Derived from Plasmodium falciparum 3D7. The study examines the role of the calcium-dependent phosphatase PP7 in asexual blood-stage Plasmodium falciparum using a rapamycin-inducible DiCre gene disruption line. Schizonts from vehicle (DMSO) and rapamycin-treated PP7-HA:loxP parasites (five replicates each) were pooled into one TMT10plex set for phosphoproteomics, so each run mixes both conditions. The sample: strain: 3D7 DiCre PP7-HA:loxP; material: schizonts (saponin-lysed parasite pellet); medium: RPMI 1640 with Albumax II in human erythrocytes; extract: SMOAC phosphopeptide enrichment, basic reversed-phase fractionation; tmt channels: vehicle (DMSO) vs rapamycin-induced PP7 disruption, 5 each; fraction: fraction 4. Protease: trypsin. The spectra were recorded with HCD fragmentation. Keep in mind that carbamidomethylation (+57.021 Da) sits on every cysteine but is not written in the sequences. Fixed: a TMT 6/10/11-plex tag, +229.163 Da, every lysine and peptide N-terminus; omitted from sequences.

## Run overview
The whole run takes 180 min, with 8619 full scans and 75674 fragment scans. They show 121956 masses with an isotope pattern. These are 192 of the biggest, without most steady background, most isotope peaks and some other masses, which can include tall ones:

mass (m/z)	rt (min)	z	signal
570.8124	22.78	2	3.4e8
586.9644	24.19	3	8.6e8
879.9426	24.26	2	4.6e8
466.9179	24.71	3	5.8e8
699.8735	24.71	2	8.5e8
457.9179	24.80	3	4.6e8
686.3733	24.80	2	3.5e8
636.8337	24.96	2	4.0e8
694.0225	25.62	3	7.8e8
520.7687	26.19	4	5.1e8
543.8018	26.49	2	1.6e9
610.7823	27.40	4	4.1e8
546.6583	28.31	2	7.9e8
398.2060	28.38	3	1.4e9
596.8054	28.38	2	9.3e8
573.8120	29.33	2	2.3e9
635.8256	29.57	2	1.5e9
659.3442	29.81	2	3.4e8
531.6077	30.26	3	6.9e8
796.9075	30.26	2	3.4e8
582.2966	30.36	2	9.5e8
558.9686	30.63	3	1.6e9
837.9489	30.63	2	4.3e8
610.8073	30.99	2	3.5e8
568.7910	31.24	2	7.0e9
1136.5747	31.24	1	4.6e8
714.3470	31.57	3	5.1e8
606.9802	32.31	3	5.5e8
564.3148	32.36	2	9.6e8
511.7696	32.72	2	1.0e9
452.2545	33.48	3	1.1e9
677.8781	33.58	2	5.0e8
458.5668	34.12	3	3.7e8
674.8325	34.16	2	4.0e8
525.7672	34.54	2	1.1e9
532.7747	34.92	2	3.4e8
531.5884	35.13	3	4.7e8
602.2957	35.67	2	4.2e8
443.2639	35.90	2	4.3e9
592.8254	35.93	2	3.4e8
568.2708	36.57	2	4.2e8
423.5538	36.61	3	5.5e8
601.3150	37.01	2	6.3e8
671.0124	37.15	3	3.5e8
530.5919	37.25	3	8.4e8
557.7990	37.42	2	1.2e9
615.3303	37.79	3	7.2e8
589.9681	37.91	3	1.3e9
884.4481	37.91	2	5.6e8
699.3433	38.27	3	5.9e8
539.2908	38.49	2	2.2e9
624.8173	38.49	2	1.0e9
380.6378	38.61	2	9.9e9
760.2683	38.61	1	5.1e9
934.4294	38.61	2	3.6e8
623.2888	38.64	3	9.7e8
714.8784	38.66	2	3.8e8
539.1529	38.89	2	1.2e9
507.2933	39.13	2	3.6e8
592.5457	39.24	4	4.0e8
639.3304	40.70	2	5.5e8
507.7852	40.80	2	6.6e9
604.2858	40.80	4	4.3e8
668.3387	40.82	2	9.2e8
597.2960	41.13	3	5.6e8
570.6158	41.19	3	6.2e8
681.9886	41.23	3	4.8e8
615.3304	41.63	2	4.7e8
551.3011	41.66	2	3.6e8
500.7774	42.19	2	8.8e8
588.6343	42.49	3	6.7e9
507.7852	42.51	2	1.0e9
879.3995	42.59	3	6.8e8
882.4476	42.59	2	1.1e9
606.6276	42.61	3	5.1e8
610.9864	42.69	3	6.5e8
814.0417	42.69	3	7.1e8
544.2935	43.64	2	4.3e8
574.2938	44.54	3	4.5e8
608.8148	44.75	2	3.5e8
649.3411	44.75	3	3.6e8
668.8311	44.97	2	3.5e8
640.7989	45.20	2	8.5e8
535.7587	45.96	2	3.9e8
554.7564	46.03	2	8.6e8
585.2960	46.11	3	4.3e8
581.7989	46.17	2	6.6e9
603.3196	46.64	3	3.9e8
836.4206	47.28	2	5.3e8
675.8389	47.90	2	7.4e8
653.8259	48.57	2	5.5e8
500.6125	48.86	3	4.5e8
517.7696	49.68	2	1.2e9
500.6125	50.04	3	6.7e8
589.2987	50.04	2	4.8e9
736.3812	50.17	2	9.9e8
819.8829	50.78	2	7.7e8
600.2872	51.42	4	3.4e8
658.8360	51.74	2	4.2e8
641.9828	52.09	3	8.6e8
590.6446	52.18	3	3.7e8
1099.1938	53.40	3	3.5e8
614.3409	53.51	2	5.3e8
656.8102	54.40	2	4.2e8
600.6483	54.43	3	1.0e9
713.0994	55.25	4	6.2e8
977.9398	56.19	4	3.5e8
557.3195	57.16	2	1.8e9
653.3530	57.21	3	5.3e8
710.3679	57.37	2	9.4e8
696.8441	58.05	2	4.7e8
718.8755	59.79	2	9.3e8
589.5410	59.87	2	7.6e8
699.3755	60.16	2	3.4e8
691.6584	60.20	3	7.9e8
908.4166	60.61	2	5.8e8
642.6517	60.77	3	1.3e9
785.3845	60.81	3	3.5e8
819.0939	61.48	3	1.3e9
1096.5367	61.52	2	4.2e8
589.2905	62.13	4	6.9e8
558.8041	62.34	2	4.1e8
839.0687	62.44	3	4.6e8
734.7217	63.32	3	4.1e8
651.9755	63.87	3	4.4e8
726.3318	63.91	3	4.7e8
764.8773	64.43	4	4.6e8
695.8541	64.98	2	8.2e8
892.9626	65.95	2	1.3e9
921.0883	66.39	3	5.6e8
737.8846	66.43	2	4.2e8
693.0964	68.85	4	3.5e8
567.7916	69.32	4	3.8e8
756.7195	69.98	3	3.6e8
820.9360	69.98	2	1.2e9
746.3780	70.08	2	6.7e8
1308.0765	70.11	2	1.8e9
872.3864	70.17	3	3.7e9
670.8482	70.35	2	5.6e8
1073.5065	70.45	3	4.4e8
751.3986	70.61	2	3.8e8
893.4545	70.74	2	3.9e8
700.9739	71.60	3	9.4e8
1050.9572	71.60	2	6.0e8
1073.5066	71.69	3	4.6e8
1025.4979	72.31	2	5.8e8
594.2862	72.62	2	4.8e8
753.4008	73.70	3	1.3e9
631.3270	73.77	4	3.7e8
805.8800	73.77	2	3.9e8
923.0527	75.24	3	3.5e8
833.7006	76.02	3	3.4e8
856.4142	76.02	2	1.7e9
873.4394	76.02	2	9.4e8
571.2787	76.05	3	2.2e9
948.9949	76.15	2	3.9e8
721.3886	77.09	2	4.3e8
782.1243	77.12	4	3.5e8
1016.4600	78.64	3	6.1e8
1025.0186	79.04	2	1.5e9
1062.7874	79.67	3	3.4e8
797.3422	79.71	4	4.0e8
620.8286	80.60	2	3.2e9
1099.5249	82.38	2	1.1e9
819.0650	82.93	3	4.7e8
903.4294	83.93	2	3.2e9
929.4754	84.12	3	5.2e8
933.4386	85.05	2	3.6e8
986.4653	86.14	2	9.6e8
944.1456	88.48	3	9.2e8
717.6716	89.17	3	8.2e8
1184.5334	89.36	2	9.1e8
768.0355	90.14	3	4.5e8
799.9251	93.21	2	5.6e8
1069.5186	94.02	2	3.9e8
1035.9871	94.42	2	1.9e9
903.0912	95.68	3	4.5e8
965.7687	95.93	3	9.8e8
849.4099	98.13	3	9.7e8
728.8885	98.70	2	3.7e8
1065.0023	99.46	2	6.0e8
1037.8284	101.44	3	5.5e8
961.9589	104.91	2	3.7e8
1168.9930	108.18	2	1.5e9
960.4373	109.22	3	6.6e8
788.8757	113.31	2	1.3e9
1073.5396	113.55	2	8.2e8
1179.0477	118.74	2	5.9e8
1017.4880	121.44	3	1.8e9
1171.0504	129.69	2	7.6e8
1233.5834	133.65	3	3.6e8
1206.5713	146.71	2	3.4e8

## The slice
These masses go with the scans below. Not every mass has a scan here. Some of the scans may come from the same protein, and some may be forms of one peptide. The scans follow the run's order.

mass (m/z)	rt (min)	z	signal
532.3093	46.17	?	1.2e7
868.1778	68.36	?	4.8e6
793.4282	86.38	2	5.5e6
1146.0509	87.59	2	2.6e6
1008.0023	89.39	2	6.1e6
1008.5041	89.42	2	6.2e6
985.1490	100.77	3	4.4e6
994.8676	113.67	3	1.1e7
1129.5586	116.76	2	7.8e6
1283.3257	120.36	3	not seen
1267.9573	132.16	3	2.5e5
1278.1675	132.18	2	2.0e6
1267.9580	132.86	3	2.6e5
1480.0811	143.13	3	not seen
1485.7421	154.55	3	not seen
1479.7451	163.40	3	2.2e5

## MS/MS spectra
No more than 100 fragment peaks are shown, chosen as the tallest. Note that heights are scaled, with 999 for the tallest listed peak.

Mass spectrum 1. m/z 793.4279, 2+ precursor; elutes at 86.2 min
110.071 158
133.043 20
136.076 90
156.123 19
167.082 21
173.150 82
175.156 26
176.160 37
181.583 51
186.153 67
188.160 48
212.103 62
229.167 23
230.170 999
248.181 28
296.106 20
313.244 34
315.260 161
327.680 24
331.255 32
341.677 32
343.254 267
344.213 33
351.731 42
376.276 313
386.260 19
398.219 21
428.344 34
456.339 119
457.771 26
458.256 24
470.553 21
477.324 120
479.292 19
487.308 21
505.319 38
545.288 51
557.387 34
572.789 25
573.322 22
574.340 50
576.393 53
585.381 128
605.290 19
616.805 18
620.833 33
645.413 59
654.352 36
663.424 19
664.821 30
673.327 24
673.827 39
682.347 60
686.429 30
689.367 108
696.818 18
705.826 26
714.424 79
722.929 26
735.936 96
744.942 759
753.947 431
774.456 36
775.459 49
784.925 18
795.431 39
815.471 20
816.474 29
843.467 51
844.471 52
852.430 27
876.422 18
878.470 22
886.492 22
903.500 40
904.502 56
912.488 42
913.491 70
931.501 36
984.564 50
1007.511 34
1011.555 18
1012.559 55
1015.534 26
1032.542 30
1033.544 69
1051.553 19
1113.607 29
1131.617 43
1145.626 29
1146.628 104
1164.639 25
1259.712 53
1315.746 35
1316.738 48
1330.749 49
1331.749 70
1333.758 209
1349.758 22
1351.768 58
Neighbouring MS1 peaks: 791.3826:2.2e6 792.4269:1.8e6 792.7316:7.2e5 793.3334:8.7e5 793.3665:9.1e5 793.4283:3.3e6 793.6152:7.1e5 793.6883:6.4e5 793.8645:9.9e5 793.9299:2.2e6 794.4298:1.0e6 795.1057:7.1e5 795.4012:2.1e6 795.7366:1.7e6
Possible sequences: {"LLEEES(+79.97)VTK": "99%"}
Source protein: Antigen 332, DBL-like protein (PF3D7_1149000, Q8IHN4)
Interpreted peaks:
m/z 230.170: tag ion
m/z 315.260: a1
m/z 343.254: b1
m/z 376.276: y1
m/z 428.344: a2
m/z 456.339: b2
m/z 477.324: y2
m/z 557.387: a3
m/z 573.322: y8-H3PO4²⁺
m/z 576.393: y3
m/z 585.381: b3
m/z 645.413: y4-H3PO4
m/z 686.429: a4
m/z 714.424: b4
m/z 774.456: y5-H3PO4
m/z 815.471: a5
m/z 843.467: b5
m/z 844.471: b5 iso1
m/z 903.500: y6-H3PO4
m/z 912.488: b6-H3PO4
m/z 1011.555: b7-H3PO4
m/z 1032.542: y7-H3PO4
m/z 1145.626: y8-H3PO4

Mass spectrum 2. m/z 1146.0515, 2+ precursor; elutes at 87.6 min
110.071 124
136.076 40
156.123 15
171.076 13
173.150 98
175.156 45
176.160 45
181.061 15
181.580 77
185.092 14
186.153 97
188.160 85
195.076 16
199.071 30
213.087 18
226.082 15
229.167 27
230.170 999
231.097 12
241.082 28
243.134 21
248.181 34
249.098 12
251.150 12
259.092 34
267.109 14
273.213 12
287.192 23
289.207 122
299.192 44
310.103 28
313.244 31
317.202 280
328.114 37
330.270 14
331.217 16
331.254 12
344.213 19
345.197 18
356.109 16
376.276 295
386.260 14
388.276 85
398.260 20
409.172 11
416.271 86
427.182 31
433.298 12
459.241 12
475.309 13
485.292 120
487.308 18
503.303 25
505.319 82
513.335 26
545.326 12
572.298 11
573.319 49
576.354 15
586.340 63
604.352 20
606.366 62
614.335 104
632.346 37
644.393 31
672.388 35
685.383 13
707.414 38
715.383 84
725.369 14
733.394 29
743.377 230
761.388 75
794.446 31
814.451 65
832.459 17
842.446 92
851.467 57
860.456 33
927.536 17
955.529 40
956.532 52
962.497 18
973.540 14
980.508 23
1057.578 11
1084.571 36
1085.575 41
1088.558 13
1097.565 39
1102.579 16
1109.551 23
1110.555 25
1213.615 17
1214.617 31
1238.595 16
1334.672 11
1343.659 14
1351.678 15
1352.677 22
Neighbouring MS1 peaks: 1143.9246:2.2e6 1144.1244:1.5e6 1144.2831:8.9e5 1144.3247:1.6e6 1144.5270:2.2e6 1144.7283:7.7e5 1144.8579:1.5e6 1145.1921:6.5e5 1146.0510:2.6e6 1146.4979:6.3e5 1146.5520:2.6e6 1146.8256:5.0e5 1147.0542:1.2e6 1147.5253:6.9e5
Possible sequences: {"SVS(+79.97)EEVLEEEGSTTEK": "99%"}
Source protein: Antigen 332, DBL-like protein (PF3D7_1149000, Q8IHN4)
Interpreted peaks:
m/z 230.170: tag ion
m/z 289.207: a1
m/z 317.202: b1
m/z 376.276: y1
m/z 388.276: a2
m/z 398.260: b2-H2O
m/z 416.271: b2
m/z 485.292: b3-H3PO4
m/z 487.308: y2-H2O
m/z 505.319: y2
m/z 606.366: y3
m/z 614.335: b4-H3PO4
m/z 707.414: y4
m/z 743.377: b5-H3PO4
m/z 794.446: y5
m/z 842.446: b6-H3PO4
m/z 851.467: y6
m/z 955.529: b7-H3PO4
m/z 962.497: y7-H2O
m/z 980.508: y7
m/z 1084.571: b8-H3PO4
m/z 1085.575: b8-H3PO4 iso1
m/z 1109.551: y8
m/z 1110.555: y8 iso1
m/z 1213.615: b9-H3PO4
m/z 1238.595: y9
m/z 1351.678: y10
m/z 1352.677: y10 iso1

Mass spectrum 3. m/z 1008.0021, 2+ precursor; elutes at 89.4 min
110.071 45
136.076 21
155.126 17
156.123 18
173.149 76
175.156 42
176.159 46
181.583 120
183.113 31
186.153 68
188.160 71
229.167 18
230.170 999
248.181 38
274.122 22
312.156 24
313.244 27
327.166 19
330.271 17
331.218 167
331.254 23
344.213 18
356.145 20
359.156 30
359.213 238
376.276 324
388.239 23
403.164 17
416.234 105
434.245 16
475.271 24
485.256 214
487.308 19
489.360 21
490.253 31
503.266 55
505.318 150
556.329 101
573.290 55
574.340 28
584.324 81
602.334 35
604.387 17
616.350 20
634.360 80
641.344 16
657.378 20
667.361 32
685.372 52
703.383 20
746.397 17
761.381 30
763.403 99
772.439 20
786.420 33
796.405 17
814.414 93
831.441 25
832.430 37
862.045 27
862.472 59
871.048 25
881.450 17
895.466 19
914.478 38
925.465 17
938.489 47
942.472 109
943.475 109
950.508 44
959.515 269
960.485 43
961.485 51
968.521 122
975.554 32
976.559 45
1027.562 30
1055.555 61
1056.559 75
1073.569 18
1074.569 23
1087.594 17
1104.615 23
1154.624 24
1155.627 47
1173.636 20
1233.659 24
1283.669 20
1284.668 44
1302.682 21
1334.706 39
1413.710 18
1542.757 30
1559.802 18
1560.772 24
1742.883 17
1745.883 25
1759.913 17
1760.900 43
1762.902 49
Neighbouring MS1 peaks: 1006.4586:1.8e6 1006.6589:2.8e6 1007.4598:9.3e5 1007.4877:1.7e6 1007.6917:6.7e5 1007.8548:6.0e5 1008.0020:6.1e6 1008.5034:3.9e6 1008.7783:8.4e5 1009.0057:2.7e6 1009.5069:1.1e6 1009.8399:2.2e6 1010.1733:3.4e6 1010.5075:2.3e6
Possible sequences: {"EGSVT(+79.97)EQLVEEEK": "98%"}
Source protein: Antigen 332, DBL-like protein (PF3D7_1149000, Q8IHN4)
Interpreted peaks:
m/z 230.170: tag ion
m/z 331.218: a1
m/z 359.213: b1
m/z 376.276: y1
m/z 388.239: a2
m/z 416.234: b2
m/z 475.271: a3
m/z 485.256: b3-H2O
m/z 487.308: y2-H2O
m/z 503.266: b3
m/z 505.318: y2
m/z 574.340: a4
m/z 584.324: b4-H2O
m/z 602.334: b4
m/z 616.350: y3-H2O
m/z 634.360: y3
m/z 685.372: b5-H3PO4
m/z 763.403: y4
m/z 814.414: b6-H3PO4
m/z 862.472: y5
m/z 942.472: b7-H3PO4
m/z 943.475: b7-H3PO4 iso1
m/z 975.554: y6
m/z 1055.555: b8-H3PO4
m/z 1056.559: b8-H3PO4 iso1
m/z 1154.624: b9-H3PO4
m/z 1283.669: b10-H3PO4

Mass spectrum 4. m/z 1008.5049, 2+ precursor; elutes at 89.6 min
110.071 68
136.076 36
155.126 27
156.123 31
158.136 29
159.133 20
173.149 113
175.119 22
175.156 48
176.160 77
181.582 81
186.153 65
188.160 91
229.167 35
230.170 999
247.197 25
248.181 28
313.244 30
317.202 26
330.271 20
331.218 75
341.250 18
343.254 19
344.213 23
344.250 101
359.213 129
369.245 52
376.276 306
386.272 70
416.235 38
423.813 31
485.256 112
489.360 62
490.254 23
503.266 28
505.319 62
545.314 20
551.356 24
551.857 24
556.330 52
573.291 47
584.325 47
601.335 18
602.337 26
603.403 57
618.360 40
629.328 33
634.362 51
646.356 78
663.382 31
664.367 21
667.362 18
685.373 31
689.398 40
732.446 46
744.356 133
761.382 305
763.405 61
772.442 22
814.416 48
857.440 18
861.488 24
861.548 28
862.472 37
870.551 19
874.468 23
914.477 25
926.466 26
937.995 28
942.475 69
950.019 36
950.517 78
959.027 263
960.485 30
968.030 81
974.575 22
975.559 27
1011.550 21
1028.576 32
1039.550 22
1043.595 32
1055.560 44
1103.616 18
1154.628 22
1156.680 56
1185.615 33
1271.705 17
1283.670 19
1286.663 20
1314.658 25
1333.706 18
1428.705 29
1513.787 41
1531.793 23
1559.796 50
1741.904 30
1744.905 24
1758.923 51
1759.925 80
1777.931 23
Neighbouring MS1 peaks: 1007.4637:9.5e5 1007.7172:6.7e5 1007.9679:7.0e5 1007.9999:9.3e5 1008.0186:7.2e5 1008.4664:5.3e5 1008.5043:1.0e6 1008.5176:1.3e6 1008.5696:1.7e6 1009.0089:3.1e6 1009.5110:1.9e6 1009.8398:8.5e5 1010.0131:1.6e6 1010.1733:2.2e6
Possible sequences: {"EGSVT(+79.97)EQLVEEEK with an M+1 precursor": "85%", "EGS(+79.97)VTEQLVEEEK with an M+1 precursor": "15%"}
Source protein: Antigen 332, DBL-like protein (PF3D7_1149000, Q8IHN4)
Interpreted peaks under the best match:
m/z 230.170: tag ion
m/z 331.218: a1
m/z 359.213: b1
m/z 376.276: y1
m/z 416.235: b2
m/z 485.256: b3-H2O
m/z 503.266: b3
m/z 505.319: y2
m/z 584.325: b4-H2O
m/z 602.337: b4
m/z 634.362: y3
m/z 685.373: b5-H3PO4
m/z 763.405: y4
m/z 814.416: b6-H3PO4
m/z 862.472: y5
m/z 942.475: b7-H3PO4
m/z 975.559: y6
m/z 1055.560: b8-H3PO4
m/z 1103.616: y7
m/z 1154.628: b9-H3PO4
m/z 1283.670: b10-H3PO4

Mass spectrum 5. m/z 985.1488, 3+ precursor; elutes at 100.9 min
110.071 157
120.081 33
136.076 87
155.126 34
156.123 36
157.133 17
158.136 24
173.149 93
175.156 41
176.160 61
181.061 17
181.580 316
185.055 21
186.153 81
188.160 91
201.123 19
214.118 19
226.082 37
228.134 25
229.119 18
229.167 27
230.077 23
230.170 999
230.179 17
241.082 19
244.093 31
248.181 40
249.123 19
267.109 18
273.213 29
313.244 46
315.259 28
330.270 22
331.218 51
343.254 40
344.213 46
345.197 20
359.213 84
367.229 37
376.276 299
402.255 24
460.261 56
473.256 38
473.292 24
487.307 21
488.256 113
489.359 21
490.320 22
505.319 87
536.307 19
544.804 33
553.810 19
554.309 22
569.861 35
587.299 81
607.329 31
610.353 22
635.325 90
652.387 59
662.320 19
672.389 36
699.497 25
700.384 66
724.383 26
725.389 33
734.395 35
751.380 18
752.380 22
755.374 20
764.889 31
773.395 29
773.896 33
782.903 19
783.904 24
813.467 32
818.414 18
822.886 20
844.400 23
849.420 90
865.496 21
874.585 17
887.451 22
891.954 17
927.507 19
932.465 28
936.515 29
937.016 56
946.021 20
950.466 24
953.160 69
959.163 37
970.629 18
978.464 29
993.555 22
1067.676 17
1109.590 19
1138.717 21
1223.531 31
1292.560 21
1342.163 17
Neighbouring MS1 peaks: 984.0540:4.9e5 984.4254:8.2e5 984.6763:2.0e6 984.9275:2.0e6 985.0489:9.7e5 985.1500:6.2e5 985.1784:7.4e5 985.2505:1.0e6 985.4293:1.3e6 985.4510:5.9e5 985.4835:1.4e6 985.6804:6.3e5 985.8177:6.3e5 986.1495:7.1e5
Possible sequences: {"EEFVDEEDS(+79.97)VKDQNVFEK": "99%"}
Source protein: Antigen 332, DBL-like protein (PF3D7_1149000, Q8IHN4)
Interpreted peaks:
m/z 120.081: F immonium
m/z 230.170: tag ion
m/z 331.218: a1
m/z 359.213: b1
m/z 367.229: y4-H2O²⁺
m/z 376.276: y1
m/z 460.261: a2
m/z 487.307: y2-H2O
m/z 488.256: b2
m/z 505.319: y2
m/z 607.329: a3
m/z 635.325: b3
m/z 652.387: y3
m/z 734.395: b4
m/z 849.420: b5
m/z 865.496: y5
m/z 950.466: a6
m/z 978.464: b6
m/z 993.555: y6

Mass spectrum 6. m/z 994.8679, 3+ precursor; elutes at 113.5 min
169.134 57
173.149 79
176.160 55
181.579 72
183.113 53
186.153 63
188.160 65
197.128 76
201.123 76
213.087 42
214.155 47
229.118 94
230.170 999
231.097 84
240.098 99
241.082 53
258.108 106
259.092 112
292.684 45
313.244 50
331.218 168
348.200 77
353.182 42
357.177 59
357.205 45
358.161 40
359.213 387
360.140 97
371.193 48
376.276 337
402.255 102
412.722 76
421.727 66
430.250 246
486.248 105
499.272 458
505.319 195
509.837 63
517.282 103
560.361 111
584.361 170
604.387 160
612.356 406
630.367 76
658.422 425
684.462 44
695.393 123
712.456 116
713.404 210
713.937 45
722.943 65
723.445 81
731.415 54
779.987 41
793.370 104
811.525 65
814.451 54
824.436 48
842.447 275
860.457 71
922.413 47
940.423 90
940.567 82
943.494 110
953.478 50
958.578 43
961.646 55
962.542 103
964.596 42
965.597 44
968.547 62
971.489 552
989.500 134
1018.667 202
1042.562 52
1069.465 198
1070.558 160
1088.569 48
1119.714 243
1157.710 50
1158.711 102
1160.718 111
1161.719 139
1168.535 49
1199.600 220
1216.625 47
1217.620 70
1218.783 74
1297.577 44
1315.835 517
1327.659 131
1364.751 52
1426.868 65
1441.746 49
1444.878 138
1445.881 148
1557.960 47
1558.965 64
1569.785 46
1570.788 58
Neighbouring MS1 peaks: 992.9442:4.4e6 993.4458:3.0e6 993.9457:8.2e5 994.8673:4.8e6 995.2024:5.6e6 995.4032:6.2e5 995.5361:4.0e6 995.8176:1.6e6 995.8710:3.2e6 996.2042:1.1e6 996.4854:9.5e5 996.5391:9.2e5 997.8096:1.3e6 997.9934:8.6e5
Possible sequences: {"EASIT(+79.97)EEVEQIEPVTGKVEK": "70%", "EAS(+79.97)ITEEVEQIEPVTGKVEK": "25%"}
Source protein: Antigen 332, DBL-like protein (PF3D7_1149000, Q8IHN4)
Interpreted peaks under the best match:
m/z 169.134: internal-PV-CO
m/z 183.113: internal-SI-H2O
m/z 197.128: internal-PV
m/z 201.123: internal-SI
m/z 229.118: internal-EV
m/z 230.170: tag ion
m/z 231.097: internal-EE-CO
m/z 240.098: internal-EQ-H2O
m/z 241.082: internal-EE-H2O
m/z 258.108: internal-EQ
m/z 259.092: internal-EE
m/z 331.218: a1
m/z 353.182: internal-EQI-H2O
m/z 357.177: internal-VEQ
m/z 358.161: internal-EEV
m/z 359.213: b1
m/z 371.193: internal-EQI
m/z 376.276: y1
m/z 402.255: a2
m/z 430.250: b2
m/z 499.272: b3-H2O
m/z 505.319: y2
m/z 509.837: y5²⁺
m/z 517.282: b3
m/z 560.361: y6²⁺
m/z 604.387: y3
m/z 612.356: b4-H2O
m/z 630.367: b4
m/z 658.422: y8²⁺
m/z 712.456: internal-PVTGK
m/z 713.404: b5-H3PO4
m/z 713.937: y9-H2O²⁺
m/z 722.943: y9²⁺
m/z 723.445: y9²⁺ iso1
m/z 793.370: b5-H2O
m/z 811.525: internal-PVTGKV
m/z 842.447: b6-H3PO4
m/z 922.413: b6-H2O
m/z 940.423: b6
m/z 961.646: y4
m/z 971.489: b7-H3PO4
m/z 1018.667: y5
m/z 1069.465: b7
m/z 1070.558: b8-H3PO4
m/z 1119.714: y6
m/z 1168.535: b8
m/z 1199.600: b9-H3PO4
m/z 1218.783: y7
m/z 1297.577: b9
m/z 1315.835: y8
m/z 1327.659: b10-H3PO4
m/z 1426.868: y9-H2O
m/z 1444.878: y9
m/z 1445.881: y9 iso1
m/z 1557.960: y10
m/z 1558.965: y10 iso1
m/z 1569.785: b12-H3PO4
m/z 1570.788: b12-H3PO4 iso1

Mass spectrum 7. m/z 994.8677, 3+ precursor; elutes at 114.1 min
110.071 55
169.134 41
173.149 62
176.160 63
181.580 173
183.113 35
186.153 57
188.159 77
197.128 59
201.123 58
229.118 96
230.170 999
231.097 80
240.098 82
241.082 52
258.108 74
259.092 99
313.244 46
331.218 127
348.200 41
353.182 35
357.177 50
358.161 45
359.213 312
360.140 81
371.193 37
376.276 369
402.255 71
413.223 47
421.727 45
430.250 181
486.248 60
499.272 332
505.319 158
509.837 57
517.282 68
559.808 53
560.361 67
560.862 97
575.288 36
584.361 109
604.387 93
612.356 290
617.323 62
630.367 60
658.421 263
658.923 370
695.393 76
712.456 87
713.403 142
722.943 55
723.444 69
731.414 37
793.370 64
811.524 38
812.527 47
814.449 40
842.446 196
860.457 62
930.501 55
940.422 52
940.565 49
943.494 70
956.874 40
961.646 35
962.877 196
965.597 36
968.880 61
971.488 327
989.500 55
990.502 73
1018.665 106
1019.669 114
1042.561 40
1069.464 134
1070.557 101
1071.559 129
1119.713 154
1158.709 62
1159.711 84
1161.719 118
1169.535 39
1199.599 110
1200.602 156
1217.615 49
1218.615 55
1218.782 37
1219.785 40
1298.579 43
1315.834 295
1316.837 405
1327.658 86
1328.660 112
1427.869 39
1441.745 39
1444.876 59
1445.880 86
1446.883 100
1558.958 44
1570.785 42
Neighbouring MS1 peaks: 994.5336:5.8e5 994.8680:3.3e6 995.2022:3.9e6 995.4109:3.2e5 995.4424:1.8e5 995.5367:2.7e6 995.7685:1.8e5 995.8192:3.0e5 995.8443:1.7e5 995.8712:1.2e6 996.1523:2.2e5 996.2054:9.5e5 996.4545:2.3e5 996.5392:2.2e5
Possible sequences: {"EASIT(+79.97)EEVEQIEPVTGKVEK": "95%"}
Source protein: Antigen 332, DBL-like protein (PF3D7_1149000, Q8IHN4)
Interpreted peaks:
m/z 169.134: internal-PV-CO
m/z 183.113: internal-SI-H2O
m/z 197.128: internal-PV
m/z 201.123: internal-SI
m/z 229.118: internal-EV
m/z 230.170: tag ion
m/z 231.097: internal-EE-CO
m/z 240.098: internal-EQ-H2O
m/z 241.082: internal-EE-H2O
m/z 258.108: internal-EQ
m/z 259.092: internal-EE
m/z 331.218: a1
m/z 353.182: internal-EQI-H2O
m/z 357.177: internal-VEQ
m/z 358.161: internal-EEV
m/z 359.213: b1
m/z 371.193: internal-EQI
m/z 376.276: y1
m/z 402.255: a2
m/z 430.250: b2
m/z 499.272: b3-H2O
m/z 505.319: y2
m/z 509.837: y5²⁺
m/z 517.282: b3
m/z 560.361: y6²⁺
m/z 604.387: y3
m/z 612.356: b4-H2O
m/z 630.367: b4
m/z 658.421: y8²⁺
m/z 658.923: y8²⁺ iso1
m/z 712.456: internal-PVTGK
m/z 713.403: b5-H3PO4
m/z 722.943: y9²⁺
m/z 723.444: y9²⁺ iso1
m/z 793.370: b5-H2O
m/z 811.524: internal-PVTGKV
m/z 842.446: b6-H3PO4
m/z 940.422: b6
m/z 961.646: y4
m/z 971.488: b7-H3PO4
m/z 1018.665: y5
m/z 1019.669: y5 iso1
m/z 1069.464: b7
m/z 1070.557: b8-H3PO4
m/z 1071.559: b8-H3PO4 iso1
m/z 1119.713: y6
m/z 1199.599: b9-H3PO4
m/z 1200.602: b9-H3PO4 iso1
m/z 1218.782: y7
m/z 1219.785: y7 iso1
m/z 1315.834: y8
m/z 1316.837: y8 iso1
m/z 1327.658: b10-H3PO4
m/z 1328.660: b10-H3PO4 iso1
m/z 1444.876: y9
m/z 1445.880: y9 iso1
m/z 1446.883: y9 iso2

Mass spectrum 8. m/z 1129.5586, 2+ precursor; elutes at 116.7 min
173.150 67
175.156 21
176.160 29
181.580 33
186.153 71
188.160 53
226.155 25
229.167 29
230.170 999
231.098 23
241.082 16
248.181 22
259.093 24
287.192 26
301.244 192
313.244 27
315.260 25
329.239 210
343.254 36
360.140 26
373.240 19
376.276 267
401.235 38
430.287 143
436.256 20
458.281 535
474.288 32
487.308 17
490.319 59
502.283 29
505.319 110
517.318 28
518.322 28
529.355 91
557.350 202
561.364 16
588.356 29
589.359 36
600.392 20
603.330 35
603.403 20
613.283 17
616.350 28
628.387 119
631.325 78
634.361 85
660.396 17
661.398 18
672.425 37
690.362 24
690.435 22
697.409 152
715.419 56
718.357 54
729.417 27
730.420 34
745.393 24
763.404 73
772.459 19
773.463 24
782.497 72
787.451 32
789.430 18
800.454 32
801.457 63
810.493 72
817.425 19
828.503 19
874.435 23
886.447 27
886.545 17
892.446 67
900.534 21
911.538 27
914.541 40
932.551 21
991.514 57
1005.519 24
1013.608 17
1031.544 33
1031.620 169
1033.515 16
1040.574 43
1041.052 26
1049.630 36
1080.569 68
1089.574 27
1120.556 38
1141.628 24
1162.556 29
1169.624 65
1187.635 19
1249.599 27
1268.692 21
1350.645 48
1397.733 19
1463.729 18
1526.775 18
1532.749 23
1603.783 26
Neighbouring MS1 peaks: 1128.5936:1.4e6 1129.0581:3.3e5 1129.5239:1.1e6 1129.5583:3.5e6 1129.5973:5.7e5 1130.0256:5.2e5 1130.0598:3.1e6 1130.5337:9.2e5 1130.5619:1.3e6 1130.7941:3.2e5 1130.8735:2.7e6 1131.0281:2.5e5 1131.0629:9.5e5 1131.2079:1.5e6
Possible sequences: {"VEVAS(+79.97)ITEEVEEEEK": "70%", "VEVASIT(+79.97)EEVEEEEK": "30%"}
Source protein: Antigen 332, DBL-like protein (PF3D7_1149000, Q8IHN4)
Interpreted peaks under the best match:
m/z 230.170: tag ion
m/z 231.098: internal-TE
m/z 241.082: internal-EE-H2O
m/z 259.093: internal-EE
m/z 301.244: a1
m/z 329.239: b1
m/z 360.140: internal-TEE
m/z 376.276: y1
m/z 430.287: a2
m/z 458.281: b2
m/z 487.308: y2-H2O
m/z 505.319: y2
m/z 529.355: a3
m/z 557.350: b3
m/z 600.392: a4
m/z 616.350: y3-H2O
m/z 628.387: b4
m/z 634.361: y3
m/z 697.409: b5-H3PO4
m/z 745.393: y4-H2O
m/z 763.404: y4
m/z 810.493: b6-H3PO4
m/z 874.435: y5-H2O
m/z 892.446: y5
m/z 911.538: b7-H3PO4
m/z 991.514: y6
m/z 1040.574: b8-H3PO4
m/z 1080.569: prec-H3PO4²⁺
m/z 1120.556: y7
m/z 1169.624: b9-H3PO4
m/z 1249.599: y8
m/z 1268.692: b10-H3PO4
m/z 1350.645: y9
m/z 1397.733: b11-H3PO4
m/z 1463.729: y10
m/z 1526.775: b12-H3PO4
m/z 1532.749: y11-H3PO4
m/z 1603.783: y12-H3PO4

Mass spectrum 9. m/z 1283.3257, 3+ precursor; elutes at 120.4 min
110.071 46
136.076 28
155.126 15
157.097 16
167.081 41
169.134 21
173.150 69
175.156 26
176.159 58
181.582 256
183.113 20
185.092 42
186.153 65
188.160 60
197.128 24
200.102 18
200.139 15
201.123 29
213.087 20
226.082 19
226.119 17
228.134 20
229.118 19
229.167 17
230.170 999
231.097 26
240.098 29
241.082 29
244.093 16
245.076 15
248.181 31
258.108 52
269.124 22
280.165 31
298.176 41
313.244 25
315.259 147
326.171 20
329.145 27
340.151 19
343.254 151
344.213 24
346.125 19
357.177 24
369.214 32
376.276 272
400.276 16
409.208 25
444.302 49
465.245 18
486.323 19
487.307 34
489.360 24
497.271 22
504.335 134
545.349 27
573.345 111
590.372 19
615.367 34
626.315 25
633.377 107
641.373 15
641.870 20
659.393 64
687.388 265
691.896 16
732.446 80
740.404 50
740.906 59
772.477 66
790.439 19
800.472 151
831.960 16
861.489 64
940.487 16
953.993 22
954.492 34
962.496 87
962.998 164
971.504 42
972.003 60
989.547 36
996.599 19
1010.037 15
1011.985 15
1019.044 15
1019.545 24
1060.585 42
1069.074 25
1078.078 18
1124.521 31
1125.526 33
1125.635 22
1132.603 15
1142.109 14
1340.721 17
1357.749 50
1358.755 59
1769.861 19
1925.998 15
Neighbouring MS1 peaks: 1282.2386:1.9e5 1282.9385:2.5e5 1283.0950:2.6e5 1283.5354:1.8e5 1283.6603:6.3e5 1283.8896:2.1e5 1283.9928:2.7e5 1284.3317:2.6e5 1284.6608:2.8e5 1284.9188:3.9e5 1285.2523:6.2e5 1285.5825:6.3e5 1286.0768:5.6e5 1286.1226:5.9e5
Possible sequences: {"ITENIPVERES(+79.97)VTEDIVQEPSLAQEVEQK": "95%"}
Source protein: Antigen 332, DBL-like protein (PF3D7_1149000, Q8IHN4)
Interpreted peaks:
m/z 157.097: internal-PS-CO
m/z 167.081: internal-PS-H2O
m/z 169.134: internal-PV-CO
m/z 183.113: internal-VT-H2O
m/z 185.092: internal-PS
m/z 197.128: internal-PV
m/z 200.102: internal-AQ
m/z 200.139: internal-NI-CO
m/z 201.123: internal-VT
m/z 213.087: internal-TE-H2O
m/z 226.082: internal-EN-H2O
m/z 228.134: internal-NI
m/z 229.118: internal-VE
m/z 230.170: tag ion
m/z 231.097: internal-TE
m/z 240.098: internal-QE-H2O
m/z 244.093: internal-EN
m/z 245.076: internal-ED
m/z 258.108: internal-QE
m/z 280.165: internal-PSL-H2O
m/z 298.176: internal-PSL
m/z 315.259: a1
m/z 326.171: internal-PVE
m/z 329.145: internal-AQE
m/z 343.254: b1
m/z 346.125: internal-TED
m/z 357.177: internal-ENI
m/z 369.214: internal-PSLA
m/z 376.276: y1
m/z 444.302: b2
m/z 486.323: y2-H2O
m/z 487.307: y2-NH3
m/z 497.271: internal-PSLAQ
m/z 504.335: y2
m/z 545.349: a3
m/z 573.345: b3
m/z 615.367: y3-H2O
m/z 626.315: internal-PSLAQE
m/z 633.377: y3
m/z 641.373: b9²⁺
m/z 641.870: b9²⁺ iso1
m/z 659.393: a4
m/z 687.388: b4
m/z 732.446: y4
m/z 740.404: b11-H3PO4²⁺
m/z 740.906: b11-H3PO4²⁺ iso1
m/z 772.477: a5
m/z 800.472: b5
m/z 861.489: y5
m/z 962.496: b15-H3PO4²⁺
m/z 962.998: y15-NH3²⁺
m/z 989.547: y6
m/z 996.599: b7
m/z 1019.044: b16-H3PO4²⁺
m/z 1019.545: b16-H3PO4²⁺ iso1
m/z 1060.585: y7
m/z 1125.635: b8
m/z 1132.603: b18-H3PO4²⁺
m/z 1340.721: y10-NH3
m/z 1357.749: y10
m/z 1358.755: y10 iso1

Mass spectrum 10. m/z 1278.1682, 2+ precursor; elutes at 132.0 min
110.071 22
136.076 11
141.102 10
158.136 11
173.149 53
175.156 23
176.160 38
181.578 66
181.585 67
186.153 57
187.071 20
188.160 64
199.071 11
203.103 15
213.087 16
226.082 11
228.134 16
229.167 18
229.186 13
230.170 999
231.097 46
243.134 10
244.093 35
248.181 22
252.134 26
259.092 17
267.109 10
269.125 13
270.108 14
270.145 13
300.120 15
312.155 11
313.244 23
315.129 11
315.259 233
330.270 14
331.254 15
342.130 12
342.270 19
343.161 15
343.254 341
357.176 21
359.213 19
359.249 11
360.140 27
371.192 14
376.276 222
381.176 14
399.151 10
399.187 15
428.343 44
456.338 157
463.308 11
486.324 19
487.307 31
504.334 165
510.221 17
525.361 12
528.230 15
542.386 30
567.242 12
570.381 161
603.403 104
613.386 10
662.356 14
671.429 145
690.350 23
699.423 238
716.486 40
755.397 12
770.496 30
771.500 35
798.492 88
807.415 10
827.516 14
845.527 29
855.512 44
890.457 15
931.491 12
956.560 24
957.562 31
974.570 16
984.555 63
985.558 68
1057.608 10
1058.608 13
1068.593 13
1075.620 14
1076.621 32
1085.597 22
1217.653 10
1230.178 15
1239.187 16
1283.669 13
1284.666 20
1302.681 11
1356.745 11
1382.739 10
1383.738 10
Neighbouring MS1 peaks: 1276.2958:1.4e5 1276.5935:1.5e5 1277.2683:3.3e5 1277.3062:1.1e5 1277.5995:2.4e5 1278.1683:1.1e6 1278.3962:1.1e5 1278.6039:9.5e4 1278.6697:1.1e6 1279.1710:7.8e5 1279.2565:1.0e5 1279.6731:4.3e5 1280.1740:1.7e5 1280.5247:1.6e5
Possible sequences: {"LINEVGETES(+79.97)VTEEIVQK": "85%", "LINEVGET(+79.97)ESVTEEIVQK": "10%"}
Source protein: Antigen 332, DBL-like protein (PF3D7_1149000, Q8IHN4)
Interpreted peaks under the best match:
m/z 187.071: internal-GE
m/z 203.103: internal-ET-CO
m/z 213.087: internal-ET-H2O
m/z 226.082: internal-NE-H2O
m/z 228.134: internal-IN
m/z 230.170: tag ion
m/z 231.097: internal-ET
m/z 243.134: internal-EI
m/z 244.093: internal-NE
m/z 259.092: internal-EE
m/z 315.259: a1
m/z 342.130: internal-ETE-H2O
m/z 343.161: internal-NEV
m/z 343.254: b1
m/z 357.176: internal-INE
m/z 359.249: y1-NH3
m/z 360.140: internal-ETE
m/z 376.276: y1
m/z 428.343: a2
m/z 456.338: b2
m/z 486.324: y2-H2O
m/z 487.307: y2-NH3
m/z 504.334: y2
m/z 542.386: a3
m/z 570.381: b3
m/z 603.403: y3
m/z 671.429: a4
m/z 699.423: b4
m/z 716.486: y4
m/z 770.496: a5
m/z 798.492: b5
m/z 827.516: y5-H2O
m/z 845.527: y5
m/z 855.512: b6
m/z 956.560: y6-H2O
m/z 974.570: y6
m/z 984.555: b7
m/z 985.558: b7 iso1
m/z 1057.608: y7-H2O
m/z 1058.608: y7-H2O iso1
m/z 1075.620: y7
m/z 1085.597: b8
m/z 1283.669: b10-H3PO4
m/z 1284.666: b10-H3PO4 iso1
m/z 1382.739: b11-H3PO4
m/z 1383.738: b11-H3PO4 iso1

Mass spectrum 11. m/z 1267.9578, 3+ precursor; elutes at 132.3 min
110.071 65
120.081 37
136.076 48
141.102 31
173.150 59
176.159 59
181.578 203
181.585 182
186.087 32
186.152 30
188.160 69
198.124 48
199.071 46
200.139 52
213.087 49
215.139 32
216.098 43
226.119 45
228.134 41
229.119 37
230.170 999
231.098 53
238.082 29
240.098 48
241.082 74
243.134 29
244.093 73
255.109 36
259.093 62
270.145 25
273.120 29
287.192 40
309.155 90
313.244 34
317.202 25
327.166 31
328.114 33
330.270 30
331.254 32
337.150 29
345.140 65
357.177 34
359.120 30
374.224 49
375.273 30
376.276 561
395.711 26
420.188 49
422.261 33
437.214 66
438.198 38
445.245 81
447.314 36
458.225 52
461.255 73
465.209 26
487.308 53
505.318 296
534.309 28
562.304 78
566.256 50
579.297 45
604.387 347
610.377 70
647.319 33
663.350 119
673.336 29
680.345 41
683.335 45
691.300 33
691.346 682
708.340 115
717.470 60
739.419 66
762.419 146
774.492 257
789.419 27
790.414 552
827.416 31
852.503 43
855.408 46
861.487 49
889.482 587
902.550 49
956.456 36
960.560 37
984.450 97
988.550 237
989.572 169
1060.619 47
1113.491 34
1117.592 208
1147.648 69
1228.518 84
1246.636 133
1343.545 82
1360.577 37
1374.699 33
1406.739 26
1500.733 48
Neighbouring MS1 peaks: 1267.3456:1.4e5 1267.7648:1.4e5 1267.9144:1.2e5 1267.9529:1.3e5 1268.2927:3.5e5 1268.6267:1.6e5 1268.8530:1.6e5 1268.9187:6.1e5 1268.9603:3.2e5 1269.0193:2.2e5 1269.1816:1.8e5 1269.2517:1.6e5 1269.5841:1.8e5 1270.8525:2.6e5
Possible sequences: {"GSSTEVVVEEQGS(+79.97)VTENLLEEESASQGIVEK": "75%", "GSSTEVVVEEQGSVT(+79.97)ENLLEEESASQGIVEK": "20%"}
Source protein: Antigen 332, DBL-like protein (PF3D7_1149000, Q8IHN4)
Interpreted peaks under the best match:
m/z 186.087: internal-QG
m/z 200.139: internal-NL-CO
m/z 213.087: internal-TE-H2O
m/z 215.139: internal-LE-CO
m/z 216.098: internal-SQ
m/z 228.134: internal-NL
m/z 229.119: internal-EV
m/z 230.170: tag ion
m/z 231.098: internal-TE
m/z 241.082: internal-EE-H2O
m/z 243.134: internal-LE
m/z 244.093: internal-EN
m/z 255.109: internal-SQG-H2O
m/z 259.093: internal-EE
m/z 273.120: internal-SQG
m/z 287.192: b1
m/z 345.140: internal-TEN
m/z 357.177: internal-ENL
m/z 374.224: b2
m/z 376.276: y1
m/z 458.225: internal-TENL
m/z 461.255: b3
m/z 487.308: y2-H2O
m/z 505.318: y2
m/z 534.309: a4
m/z 562.304: b4
m/z 604.387: y3
m/z 663.350: a5
m/z 673.336: b5-H2O
m/z 691.346: b5
m/z 717.470: y4
m/z 762.419: a6
m/z 774.492: y5
m/z 790.414: b6
m/z 861.487: a7
m/z 889.482: b7
m/z 902.550: y6
m/z 960.560: a8
m/z 988.550: b8
m/z 1060.619: y8
m/z 1117.592: b9
m/z 1147.648: y9
m/z 1246.636: b10
m/z 1374.699: b11
m/z 1500.733: b13-H3PO4

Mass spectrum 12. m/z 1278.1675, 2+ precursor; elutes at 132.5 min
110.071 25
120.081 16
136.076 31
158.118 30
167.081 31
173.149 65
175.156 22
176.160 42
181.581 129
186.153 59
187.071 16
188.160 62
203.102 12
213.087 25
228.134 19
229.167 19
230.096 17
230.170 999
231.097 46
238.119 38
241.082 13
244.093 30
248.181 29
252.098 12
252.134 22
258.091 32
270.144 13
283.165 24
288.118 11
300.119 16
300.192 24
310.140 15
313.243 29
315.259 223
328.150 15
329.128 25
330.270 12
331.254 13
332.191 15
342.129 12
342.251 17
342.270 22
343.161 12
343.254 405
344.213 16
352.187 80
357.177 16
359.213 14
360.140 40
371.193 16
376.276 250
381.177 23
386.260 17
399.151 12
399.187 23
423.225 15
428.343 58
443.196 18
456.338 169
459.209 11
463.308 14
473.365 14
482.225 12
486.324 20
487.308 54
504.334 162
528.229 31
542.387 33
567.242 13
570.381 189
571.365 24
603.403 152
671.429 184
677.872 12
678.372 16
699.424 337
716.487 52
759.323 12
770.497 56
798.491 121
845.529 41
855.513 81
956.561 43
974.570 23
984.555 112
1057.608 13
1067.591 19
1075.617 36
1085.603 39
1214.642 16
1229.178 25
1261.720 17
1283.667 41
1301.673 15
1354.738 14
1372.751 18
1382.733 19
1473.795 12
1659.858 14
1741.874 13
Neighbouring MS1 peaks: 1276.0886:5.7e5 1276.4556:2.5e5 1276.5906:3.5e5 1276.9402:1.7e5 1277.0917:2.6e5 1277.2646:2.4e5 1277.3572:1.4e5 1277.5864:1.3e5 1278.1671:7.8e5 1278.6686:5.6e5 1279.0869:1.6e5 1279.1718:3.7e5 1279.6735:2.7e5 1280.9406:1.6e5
The same precursor as scan 10. Shared peaks include scan 10's b8, y1, y2, y3, y4, y5, y6 and y7.
Possible sequences: {"LINEVGETES(+79.97)VTEEIVQK": "80%", "LINEVGETESVT(+79.97)EEIVQK": "15%"}
Source protein: Antigen 332, DBL-like protein (PF3D7_1149000, Q8IHN4)
Interpreted peaks under the best match:
m/z 187.071: internal-GE
m/z 203.102: internal-ET-CO
m/z 213.087: internal-ET-H2O
m/z 228.134: internal-IN
m/z 230.170: tag ion
m/z 231.097: internal-ET
m/z 244.093: internal-NE
m/z 288.118: internal-GET
m/z 315.259: a1
m/z 342.129: internal-ETE-H2O
m/z 343.161: internal-NEV
m/z 343.254: b1
m/z 357.177: internal-INE
m/z 360.140: internal-ETE
m/z 376.276: y1
m/z 428.343: a2
m/z 456.338: b2
m/z 459.209: internal-VTEE
m/z 486.324: y2-H2O
m/z 487.308: y2-NH3
m/z 504.334: y2
m/z 542.387: a3
m/z 570.381: b3
m/z 603.403: y3
m/z 671.429: a4
m/z 699.424: b4
m/z 716.487: y4
m/z 770.497: a5
m/z 798.491: b5
m/z 845.529: y5
m/z 855.513: b6
m/z 956.561: y6-H2O
m/z 974.570: y6
m/z 984.555: b7
m/z 1057.608: y7-H2O
m/z 1067.591: b8-H2O
m/z 1075.617: y7
m/z 1085.603: b8
m/z 1214.642: b9
m/z 1229.178: prec-H3PO4²⁺
m/z 1283.667: b10-H3PO4
m/z 1372.751: y10-H3PO4
m/z 1382.733: b11-H3PO4
m/z 1473.795: y11-H3PO4
m/z 1659.858: y13-H3PO4
m/z 1741.874: b14-H3PO4

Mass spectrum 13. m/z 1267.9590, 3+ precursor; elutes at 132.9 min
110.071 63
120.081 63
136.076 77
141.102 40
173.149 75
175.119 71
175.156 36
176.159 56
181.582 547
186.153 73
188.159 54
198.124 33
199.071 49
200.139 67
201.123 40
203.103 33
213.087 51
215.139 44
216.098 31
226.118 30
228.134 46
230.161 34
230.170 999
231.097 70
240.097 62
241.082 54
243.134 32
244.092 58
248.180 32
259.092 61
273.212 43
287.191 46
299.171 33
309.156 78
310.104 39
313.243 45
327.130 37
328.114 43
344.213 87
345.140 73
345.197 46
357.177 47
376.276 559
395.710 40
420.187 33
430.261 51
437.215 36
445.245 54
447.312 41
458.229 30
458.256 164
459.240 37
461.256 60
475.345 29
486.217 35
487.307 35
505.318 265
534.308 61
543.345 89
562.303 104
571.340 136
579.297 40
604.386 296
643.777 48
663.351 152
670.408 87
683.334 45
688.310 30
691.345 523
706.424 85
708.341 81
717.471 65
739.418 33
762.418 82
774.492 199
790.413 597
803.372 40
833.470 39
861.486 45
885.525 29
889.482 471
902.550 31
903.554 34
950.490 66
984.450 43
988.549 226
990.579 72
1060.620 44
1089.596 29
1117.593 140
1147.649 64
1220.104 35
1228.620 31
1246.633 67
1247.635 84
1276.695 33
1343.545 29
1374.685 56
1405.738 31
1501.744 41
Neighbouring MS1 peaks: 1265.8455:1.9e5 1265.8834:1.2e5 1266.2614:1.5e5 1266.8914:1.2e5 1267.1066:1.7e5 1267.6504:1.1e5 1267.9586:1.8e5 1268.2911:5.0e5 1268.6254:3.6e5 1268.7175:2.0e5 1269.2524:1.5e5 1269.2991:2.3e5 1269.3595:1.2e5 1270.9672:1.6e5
Possible sequences: {"GSSTEVVVEEQGS(+79.97)VTENLLEEESASQGIVEK": "60%", "GSSTEVVVEEQGSVT(+79.97)ENLLEEESASQGIVEK": "35%"}
Source protein: Antigen 332, DBL-like protein (PF3D7_1149000, Q8IHN4)
Interpreted peaks under the best match:
m/z 200.139: internal-NL-CO
m/z 201.123: internal-VT
m/z 203.103: internal-TE-CO
m/z 213.087: internal-TE-H2O
m/z 215.139: internal-LE-CO
m/z 216.098: internal-SQ
m/z 228.134: internal-NL
m/z 230.170: tag ion
m/z 231.097: internal-TE
m/z 241.082: internal-EE-H2O
m/z 243.134: internal-LE
m/z 244.092: internal-EN
m/z 259.092: internal-EE
m/z 287.191: b1
m/z 299.171: internal-QGI
m/z 327.130: internal-TEN-H2O
m/z 345.140: internal-TEN
m/z 357.177: internal-ENL
m/z 376.276: y1
m/z 461.256: b3
m/z 486.217: internal-VEEQ
m/z 487.307: y2-H2O
m/z 505.318: y2
m/z 534.308: a4
m/z 562.303: b4
m/z 604.386: y3
m/z 663.351: a5
m/z 691.345: b5
m/z 717.471: y4
m/z 762.418: a6
m/z 774.492: y5
m/z 790.413: b6
m/z 861.486: a7
m/z 885.525: y6-NH3
m/z 889.482: b7
m/z 902.550: y6
m/z 903.554: y6 iso1
m/z 988.549: b8
m/z 1060.620: y8
m/z 1089.596: a9
m/z 1117.593: b9
m/z 1147.649: y9
m/z 1228.620: b10-H2O
m/z 1246.633: b10
m/z 1247.635: b10 iso1
m/z 1276.695: y10
m/z 1374.685: b11
m/z 1405.738: y11

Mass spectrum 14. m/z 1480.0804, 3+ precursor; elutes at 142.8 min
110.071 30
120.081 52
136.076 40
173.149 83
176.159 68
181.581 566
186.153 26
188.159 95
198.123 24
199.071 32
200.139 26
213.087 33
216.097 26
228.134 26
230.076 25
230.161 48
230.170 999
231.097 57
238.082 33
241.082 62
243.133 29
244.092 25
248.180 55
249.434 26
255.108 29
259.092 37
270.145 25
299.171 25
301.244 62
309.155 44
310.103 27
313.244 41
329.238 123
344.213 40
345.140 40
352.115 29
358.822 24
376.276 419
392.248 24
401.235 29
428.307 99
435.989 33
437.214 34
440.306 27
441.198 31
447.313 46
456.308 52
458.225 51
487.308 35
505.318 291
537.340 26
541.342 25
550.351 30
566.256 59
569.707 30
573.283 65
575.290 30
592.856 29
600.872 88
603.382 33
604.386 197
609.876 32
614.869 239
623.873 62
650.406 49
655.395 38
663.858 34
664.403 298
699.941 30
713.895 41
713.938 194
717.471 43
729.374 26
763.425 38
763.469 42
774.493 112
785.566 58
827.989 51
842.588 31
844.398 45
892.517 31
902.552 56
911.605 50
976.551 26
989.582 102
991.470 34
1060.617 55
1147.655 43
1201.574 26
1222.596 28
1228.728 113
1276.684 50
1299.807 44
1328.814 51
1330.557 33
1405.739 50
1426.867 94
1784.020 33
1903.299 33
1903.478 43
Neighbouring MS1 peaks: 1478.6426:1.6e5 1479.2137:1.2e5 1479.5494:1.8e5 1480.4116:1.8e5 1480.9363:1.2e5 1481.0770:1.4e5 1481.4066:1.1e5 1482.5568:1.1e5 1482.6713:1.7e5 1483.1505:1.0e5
Possible sequences: {"VVKGS(+79.97)STEVVVEEQGS(+79.97)VTENLLEEESASQGIVEK with an M+1 precursor": "50%", "VVKGS(+79.97)STEVVVEEQGSVT(+79.97)ENLLEEESASQGIVEK with an M+1 precursor": "35%"}
Source protein: Antigen 332, DBL-like protein (PF3D7_1149000, Q8IHN4)
Interpreted peaks under the best match:
m/z 200.139: internal-NL-CO
m/z 213.087: internal-TE-H2O
m/z 216.097: internal-SQ
m/z 228.134: internal-NL
m/z 230.170: tag ion
m/z 231.097: internal-TE
m/z 241.082: internal-EE-H2O
m/z 243.133: internal-LE
m/z 244.092: internal-EN
m/z 259.092: internal-EE
m/z 299.171: internal-QGI
m/z 301.244: a1
m/z 329.238: b1
m/z 345.140: internal-TEN
m/z 376.276: y1
m/z 428.307: b2
m/z 456.308: b5-H3PO4²⁺
m/z 458.225: internal-TENL
m/z 487.308: y2-H2O
m/z 505.318: y2
m/z 550.351: b7-H3PO4²⁺
m/z 604.386: y3
m/z 614.869: b8-H3PO4²⁺
m/z 663.858: b8²⁺
m/z 664.403: b9-H3PO4²⁺
m/z 713.938: b10-H3PO4²⁺
m/z 717.471: y4
m/z 763.469: b11-H3PO4²⁺
m/z 774.493: y5
m/z 785.566: b3
m/z 827.989: b12-H3PO4²⁺
m/z 842.588: b4
m/z 892.517: b13-H3PO4²⁺
m/z 902.552: y6
m/z 911.605: b5-H3PO4
m/z 989.582: y7
m/z 1060.617: y8
m/z 1147.655: y9
m/z 1228.728: b8-H3PO4
m/z 1276.684: y10
m/z 1405.739: y11
m/z 1426.867: b10-H3PO4
m/z 1784.020: b13-H3PO4

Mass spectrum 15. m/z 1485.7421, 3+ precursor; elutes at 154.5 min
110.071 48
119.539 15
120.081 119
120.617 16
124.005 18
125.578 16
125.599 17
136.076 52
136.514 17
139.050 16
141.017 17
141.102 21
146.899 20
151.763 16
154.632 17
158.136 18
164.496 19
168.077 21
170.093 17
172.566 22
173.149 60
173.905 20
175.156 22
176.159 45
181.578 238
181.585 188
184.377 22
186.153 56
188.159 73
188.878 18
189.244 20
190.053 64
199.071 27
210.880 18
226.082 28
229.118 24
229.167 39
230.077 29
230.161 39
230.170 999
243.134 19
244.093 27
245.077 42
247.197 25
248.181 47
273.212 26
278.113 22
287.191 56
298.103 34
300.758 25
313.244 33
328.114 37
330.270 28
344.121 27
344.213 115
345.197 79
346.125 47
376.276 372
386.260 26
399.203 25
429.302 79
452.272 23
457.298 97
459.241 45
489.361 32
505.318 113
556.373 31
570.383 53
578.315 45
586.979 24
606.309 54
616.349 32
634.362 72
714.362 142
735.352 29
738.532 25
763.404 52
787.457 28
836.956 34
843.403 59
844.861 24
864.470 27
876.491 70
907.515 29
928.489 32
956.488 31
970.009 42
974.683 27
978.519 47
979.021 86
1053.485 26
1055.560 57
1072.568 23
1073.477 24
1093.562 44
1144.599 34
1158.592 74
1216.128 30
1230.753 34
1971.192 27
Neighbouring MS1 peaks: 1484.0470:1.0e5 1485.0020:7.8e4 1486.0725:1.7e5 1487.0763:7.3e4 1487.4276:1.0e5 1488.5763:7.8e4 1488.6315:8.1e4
Possible sequences: {"GPNTDEIVKEEGLDTEEIVNEVS(+79.97)VTDEVIEEEK": "45%", "GPNTDEIVKEEGLDTEEIVNEVSVT(+79.97)DEVIEEEK": "40%"}
Source protein: Antigen 332, DBL-like protein (PF3D7_1149000, Q8IHN4)
Interpreted peaks under the best match:
m/z 230.170: tag ion
m/z 287.191: b1
m/z 328.114: internal-TDE-H2O
m/z 346.125: internal-TDE
m/z 376.276: y1
m/z 505.318: y2
m/z 616.349: y3-H2O
m/z 634.362: y3
m/z 714.362: b5
m/z 763.404: y4
m/z 843.403: b6
m/z 864.470: b12²⁺
m/z 876.491: y5
m/z 928.489: a7
m/z 956.488: b7
m/z 970.009: b14-NH3²⁺
m/z 978.519: b14²⁺
m/z 979.021: b14²⁺ iso1
m/z 1055.560: b8
m/z 1093.562: b16²⁺

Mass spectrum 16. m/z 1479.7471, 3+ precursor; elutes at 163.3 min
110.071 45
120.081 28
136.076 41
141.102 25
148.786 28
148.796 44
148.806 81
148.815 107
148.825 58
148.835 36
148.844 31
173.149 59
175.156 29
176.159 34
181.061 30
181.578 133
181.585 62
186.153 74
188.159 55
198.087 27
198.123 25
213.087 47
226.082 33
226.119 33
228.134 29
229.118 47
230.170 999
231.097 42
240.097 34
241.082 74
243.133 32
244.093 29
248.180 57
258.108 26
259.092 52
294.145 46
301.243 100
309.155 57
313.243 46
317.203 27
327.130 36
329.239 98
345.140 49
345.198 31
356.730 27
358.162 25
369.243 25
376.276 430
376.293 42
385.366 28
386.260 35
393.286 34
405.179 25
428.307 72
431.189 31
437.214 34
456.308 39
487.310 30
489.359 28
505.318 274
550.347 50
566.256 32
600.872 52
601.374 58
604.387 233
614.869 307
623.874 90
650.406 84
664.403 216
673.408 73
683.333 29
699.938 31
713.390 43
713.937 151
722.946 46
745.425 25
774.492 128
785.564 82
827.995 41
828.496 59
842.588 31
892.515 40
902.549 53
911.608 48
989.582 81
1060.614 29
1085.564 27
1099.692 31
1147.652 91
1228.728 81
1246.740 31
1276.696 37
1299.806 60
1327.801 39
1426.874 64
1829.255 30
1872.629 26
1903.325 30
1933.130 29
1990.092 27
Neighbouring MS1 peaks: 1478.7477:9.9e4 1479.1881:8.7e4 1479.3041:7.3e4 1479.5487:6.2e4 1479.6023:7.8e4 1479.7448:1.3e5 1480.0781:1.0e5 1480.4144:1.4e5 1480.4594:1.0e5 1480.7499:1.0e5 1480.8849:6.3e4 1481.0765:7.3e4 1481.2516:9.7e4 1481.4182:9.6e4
Possible sequences: {"VVKGS(+79.97)STEVVVEEQGS(+79.97)VTENLLEEESASQGIVEK": "50%", "VVKGS(+79.97)STEVVVEEQGSVT(+79.97)ENLLEEESASQGIVEK": "35%", "VVKGSS(+79.97)TEVVVEEQGS(+79.97)VTENLLEEESASQGIVEK": "5%"}
Source protein: Antigen 332, DBL-like protein (PF3D7_1149000, Q8IHN4)
Interpreted peaks under the best match:
m/z 213.087: internal-TE-H2O
m/z 226.082: internal-EN-H2O
m/z 228.134: internal-NL
m/z 229.118: internal-EV
m/z 230.170: tag ion
m/z 231.097: internal-TE
m/z 240.097: internal-EQ-H2O
m/z 241.082: internal-EE-H2O
m/z 243.133: internal-LE
m/z 244.093: internal-EN
m/z 258.108: internal-EQ
m/z 259.092: internal-EE
m/z 301.243: a1
m/z 327.130: internal-TEN-H2O
m/z 329.239: b1
m/z 345.140: internal-TEN
m/z 358.162: internal-VEE
m/z 376.276: y1
m/z 393.286: b3²⁺
m/z 428.307: b2
m/z 456.308: b5-H3PO4²⁺
m/z 487.310: y2-H2O
m/z 505.318: y2
m/z 550.347: b7-H3PO4²⁺
m/z 604.387: y3
m/z 614.869: b8-H3PO4²⁺
m/z 664.403: b9-H3PO4²⁺
m/z 713.390: b9²⁺
m/z 713.937: b10-H3PO4²⁺
m/z 774.492: y5
m/z 785.564: b3
m/z 827.995: b12-H3PO4²⁺
m/z 828.496: b12-H3PO4²⁺ iso1
m/z 842.588: b4
m/z 892.515: b13-H3PO4²⁺
m/z 902.549: y6
m/z 911.608: b5-H3PO4
m/z 989.582: y7
m/z 1060.614: y8
m/z 1099.692: b7-H3PO4
m/z 1147.652: y9
m/z 1228.728: b8-H3PO4
m/z 1276.696: y10
m/z 1327.801: b9-H3PO4
m/z 1426.874: b10-H3PO4

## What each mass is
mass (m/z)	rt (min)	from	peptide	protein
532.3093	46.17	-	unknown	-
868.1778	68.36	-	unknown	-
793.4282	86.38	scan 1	LLEEES(+79.97)VTK	Antigen 332, DBL-like protein (Q8IHN4)
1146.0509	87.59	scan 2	SVS(+79.97)EEVLEEEGSTTEK	Antigen 332, DBL-like protein (Q8IHN4)
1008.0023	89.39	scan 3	EGSVT(+79.97)EQLVEEEK	Antigen 332, DBL-like protein (Q8IHN4)
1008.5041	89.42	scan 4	EGSVT(+79.97)EQLVEEEK with an M+1 precursor (site uncertain)	Antigen 332, DBL-like protein (Q8IHN4)
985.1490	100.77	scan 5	EEFVDEEDS(+79.97)VKDQNVFEK	Antigen 332, DBL-like protein (Q8IHN4)
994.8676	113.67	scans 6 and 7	EASIT(+79.97)EEVEQIEPVTGKVEK	Antigen 332, DBL-like protein (Q8IHN4)
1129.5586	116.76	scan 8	VEVAS(+79.97)ITEEVEEEEK (site uncertain)	Antigen 332, DBL-like protein (Q8IHN4)
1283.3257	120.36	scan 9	ITENIPVERES(+79.97)VTEDIVQEPSLAQEVEQK	Antigen 332, DBL-like protein (Q8IHN4)
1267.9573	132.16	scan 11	GSSTEVVVEEQGS(+79.97)VTENLLEEESASQGIVEK (site uncertain)	Antigen 332, DBL-like protein (Q8IHN4)
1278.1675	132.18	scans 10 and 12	LINEVGETES(+79.97)VTEEIVQK (site uncertain)	Antigen 332, DBL-like protein (Q8IHN4)
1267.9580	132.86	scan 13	GSSTEVVVEEQGS(+79.97)VTENLLEEESASQGIVEK (site uncertain)	Antigen 332, DBL-like protein (Q8IHN4)
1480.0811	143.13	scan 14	VVKGS(+79.97)STEVVVEEQGS(+79.97)VTENLLEEESASQGIVEK with an M+1 precursor (site uncertain)	Antigen 332, DBL-like protein (Q8IHN4)
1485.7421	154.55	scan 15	GPNTDEIVKEEGLDTEEIVNEVS(+79.97)VTDEVIEEEK (site uncertain)	Antigen 332, DBL-like protein (Q8IHN4)
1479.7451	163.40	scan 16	VVKGS(+79.97)STEVVVEEQGS(+79.97)VTENLLEEESASQGIVEK (site uncertain)	Antigen 332, DBL-like protein (Q8IHN4)

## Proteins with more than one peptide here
- Scans 1, 2, 3, 4, 5, 6, 7, 8, 9, 10, 11, 12, 13, 14, 15 and 16: 11 peptides of Antigen 332, DBL-like protein (PF3D7_1149000, Q8IHN4). These scans cover residues 1387-1406, 1445-1540, 1599-1607, 1868-1896, 2167-2184 and 2280-2312 of its 6093 residues.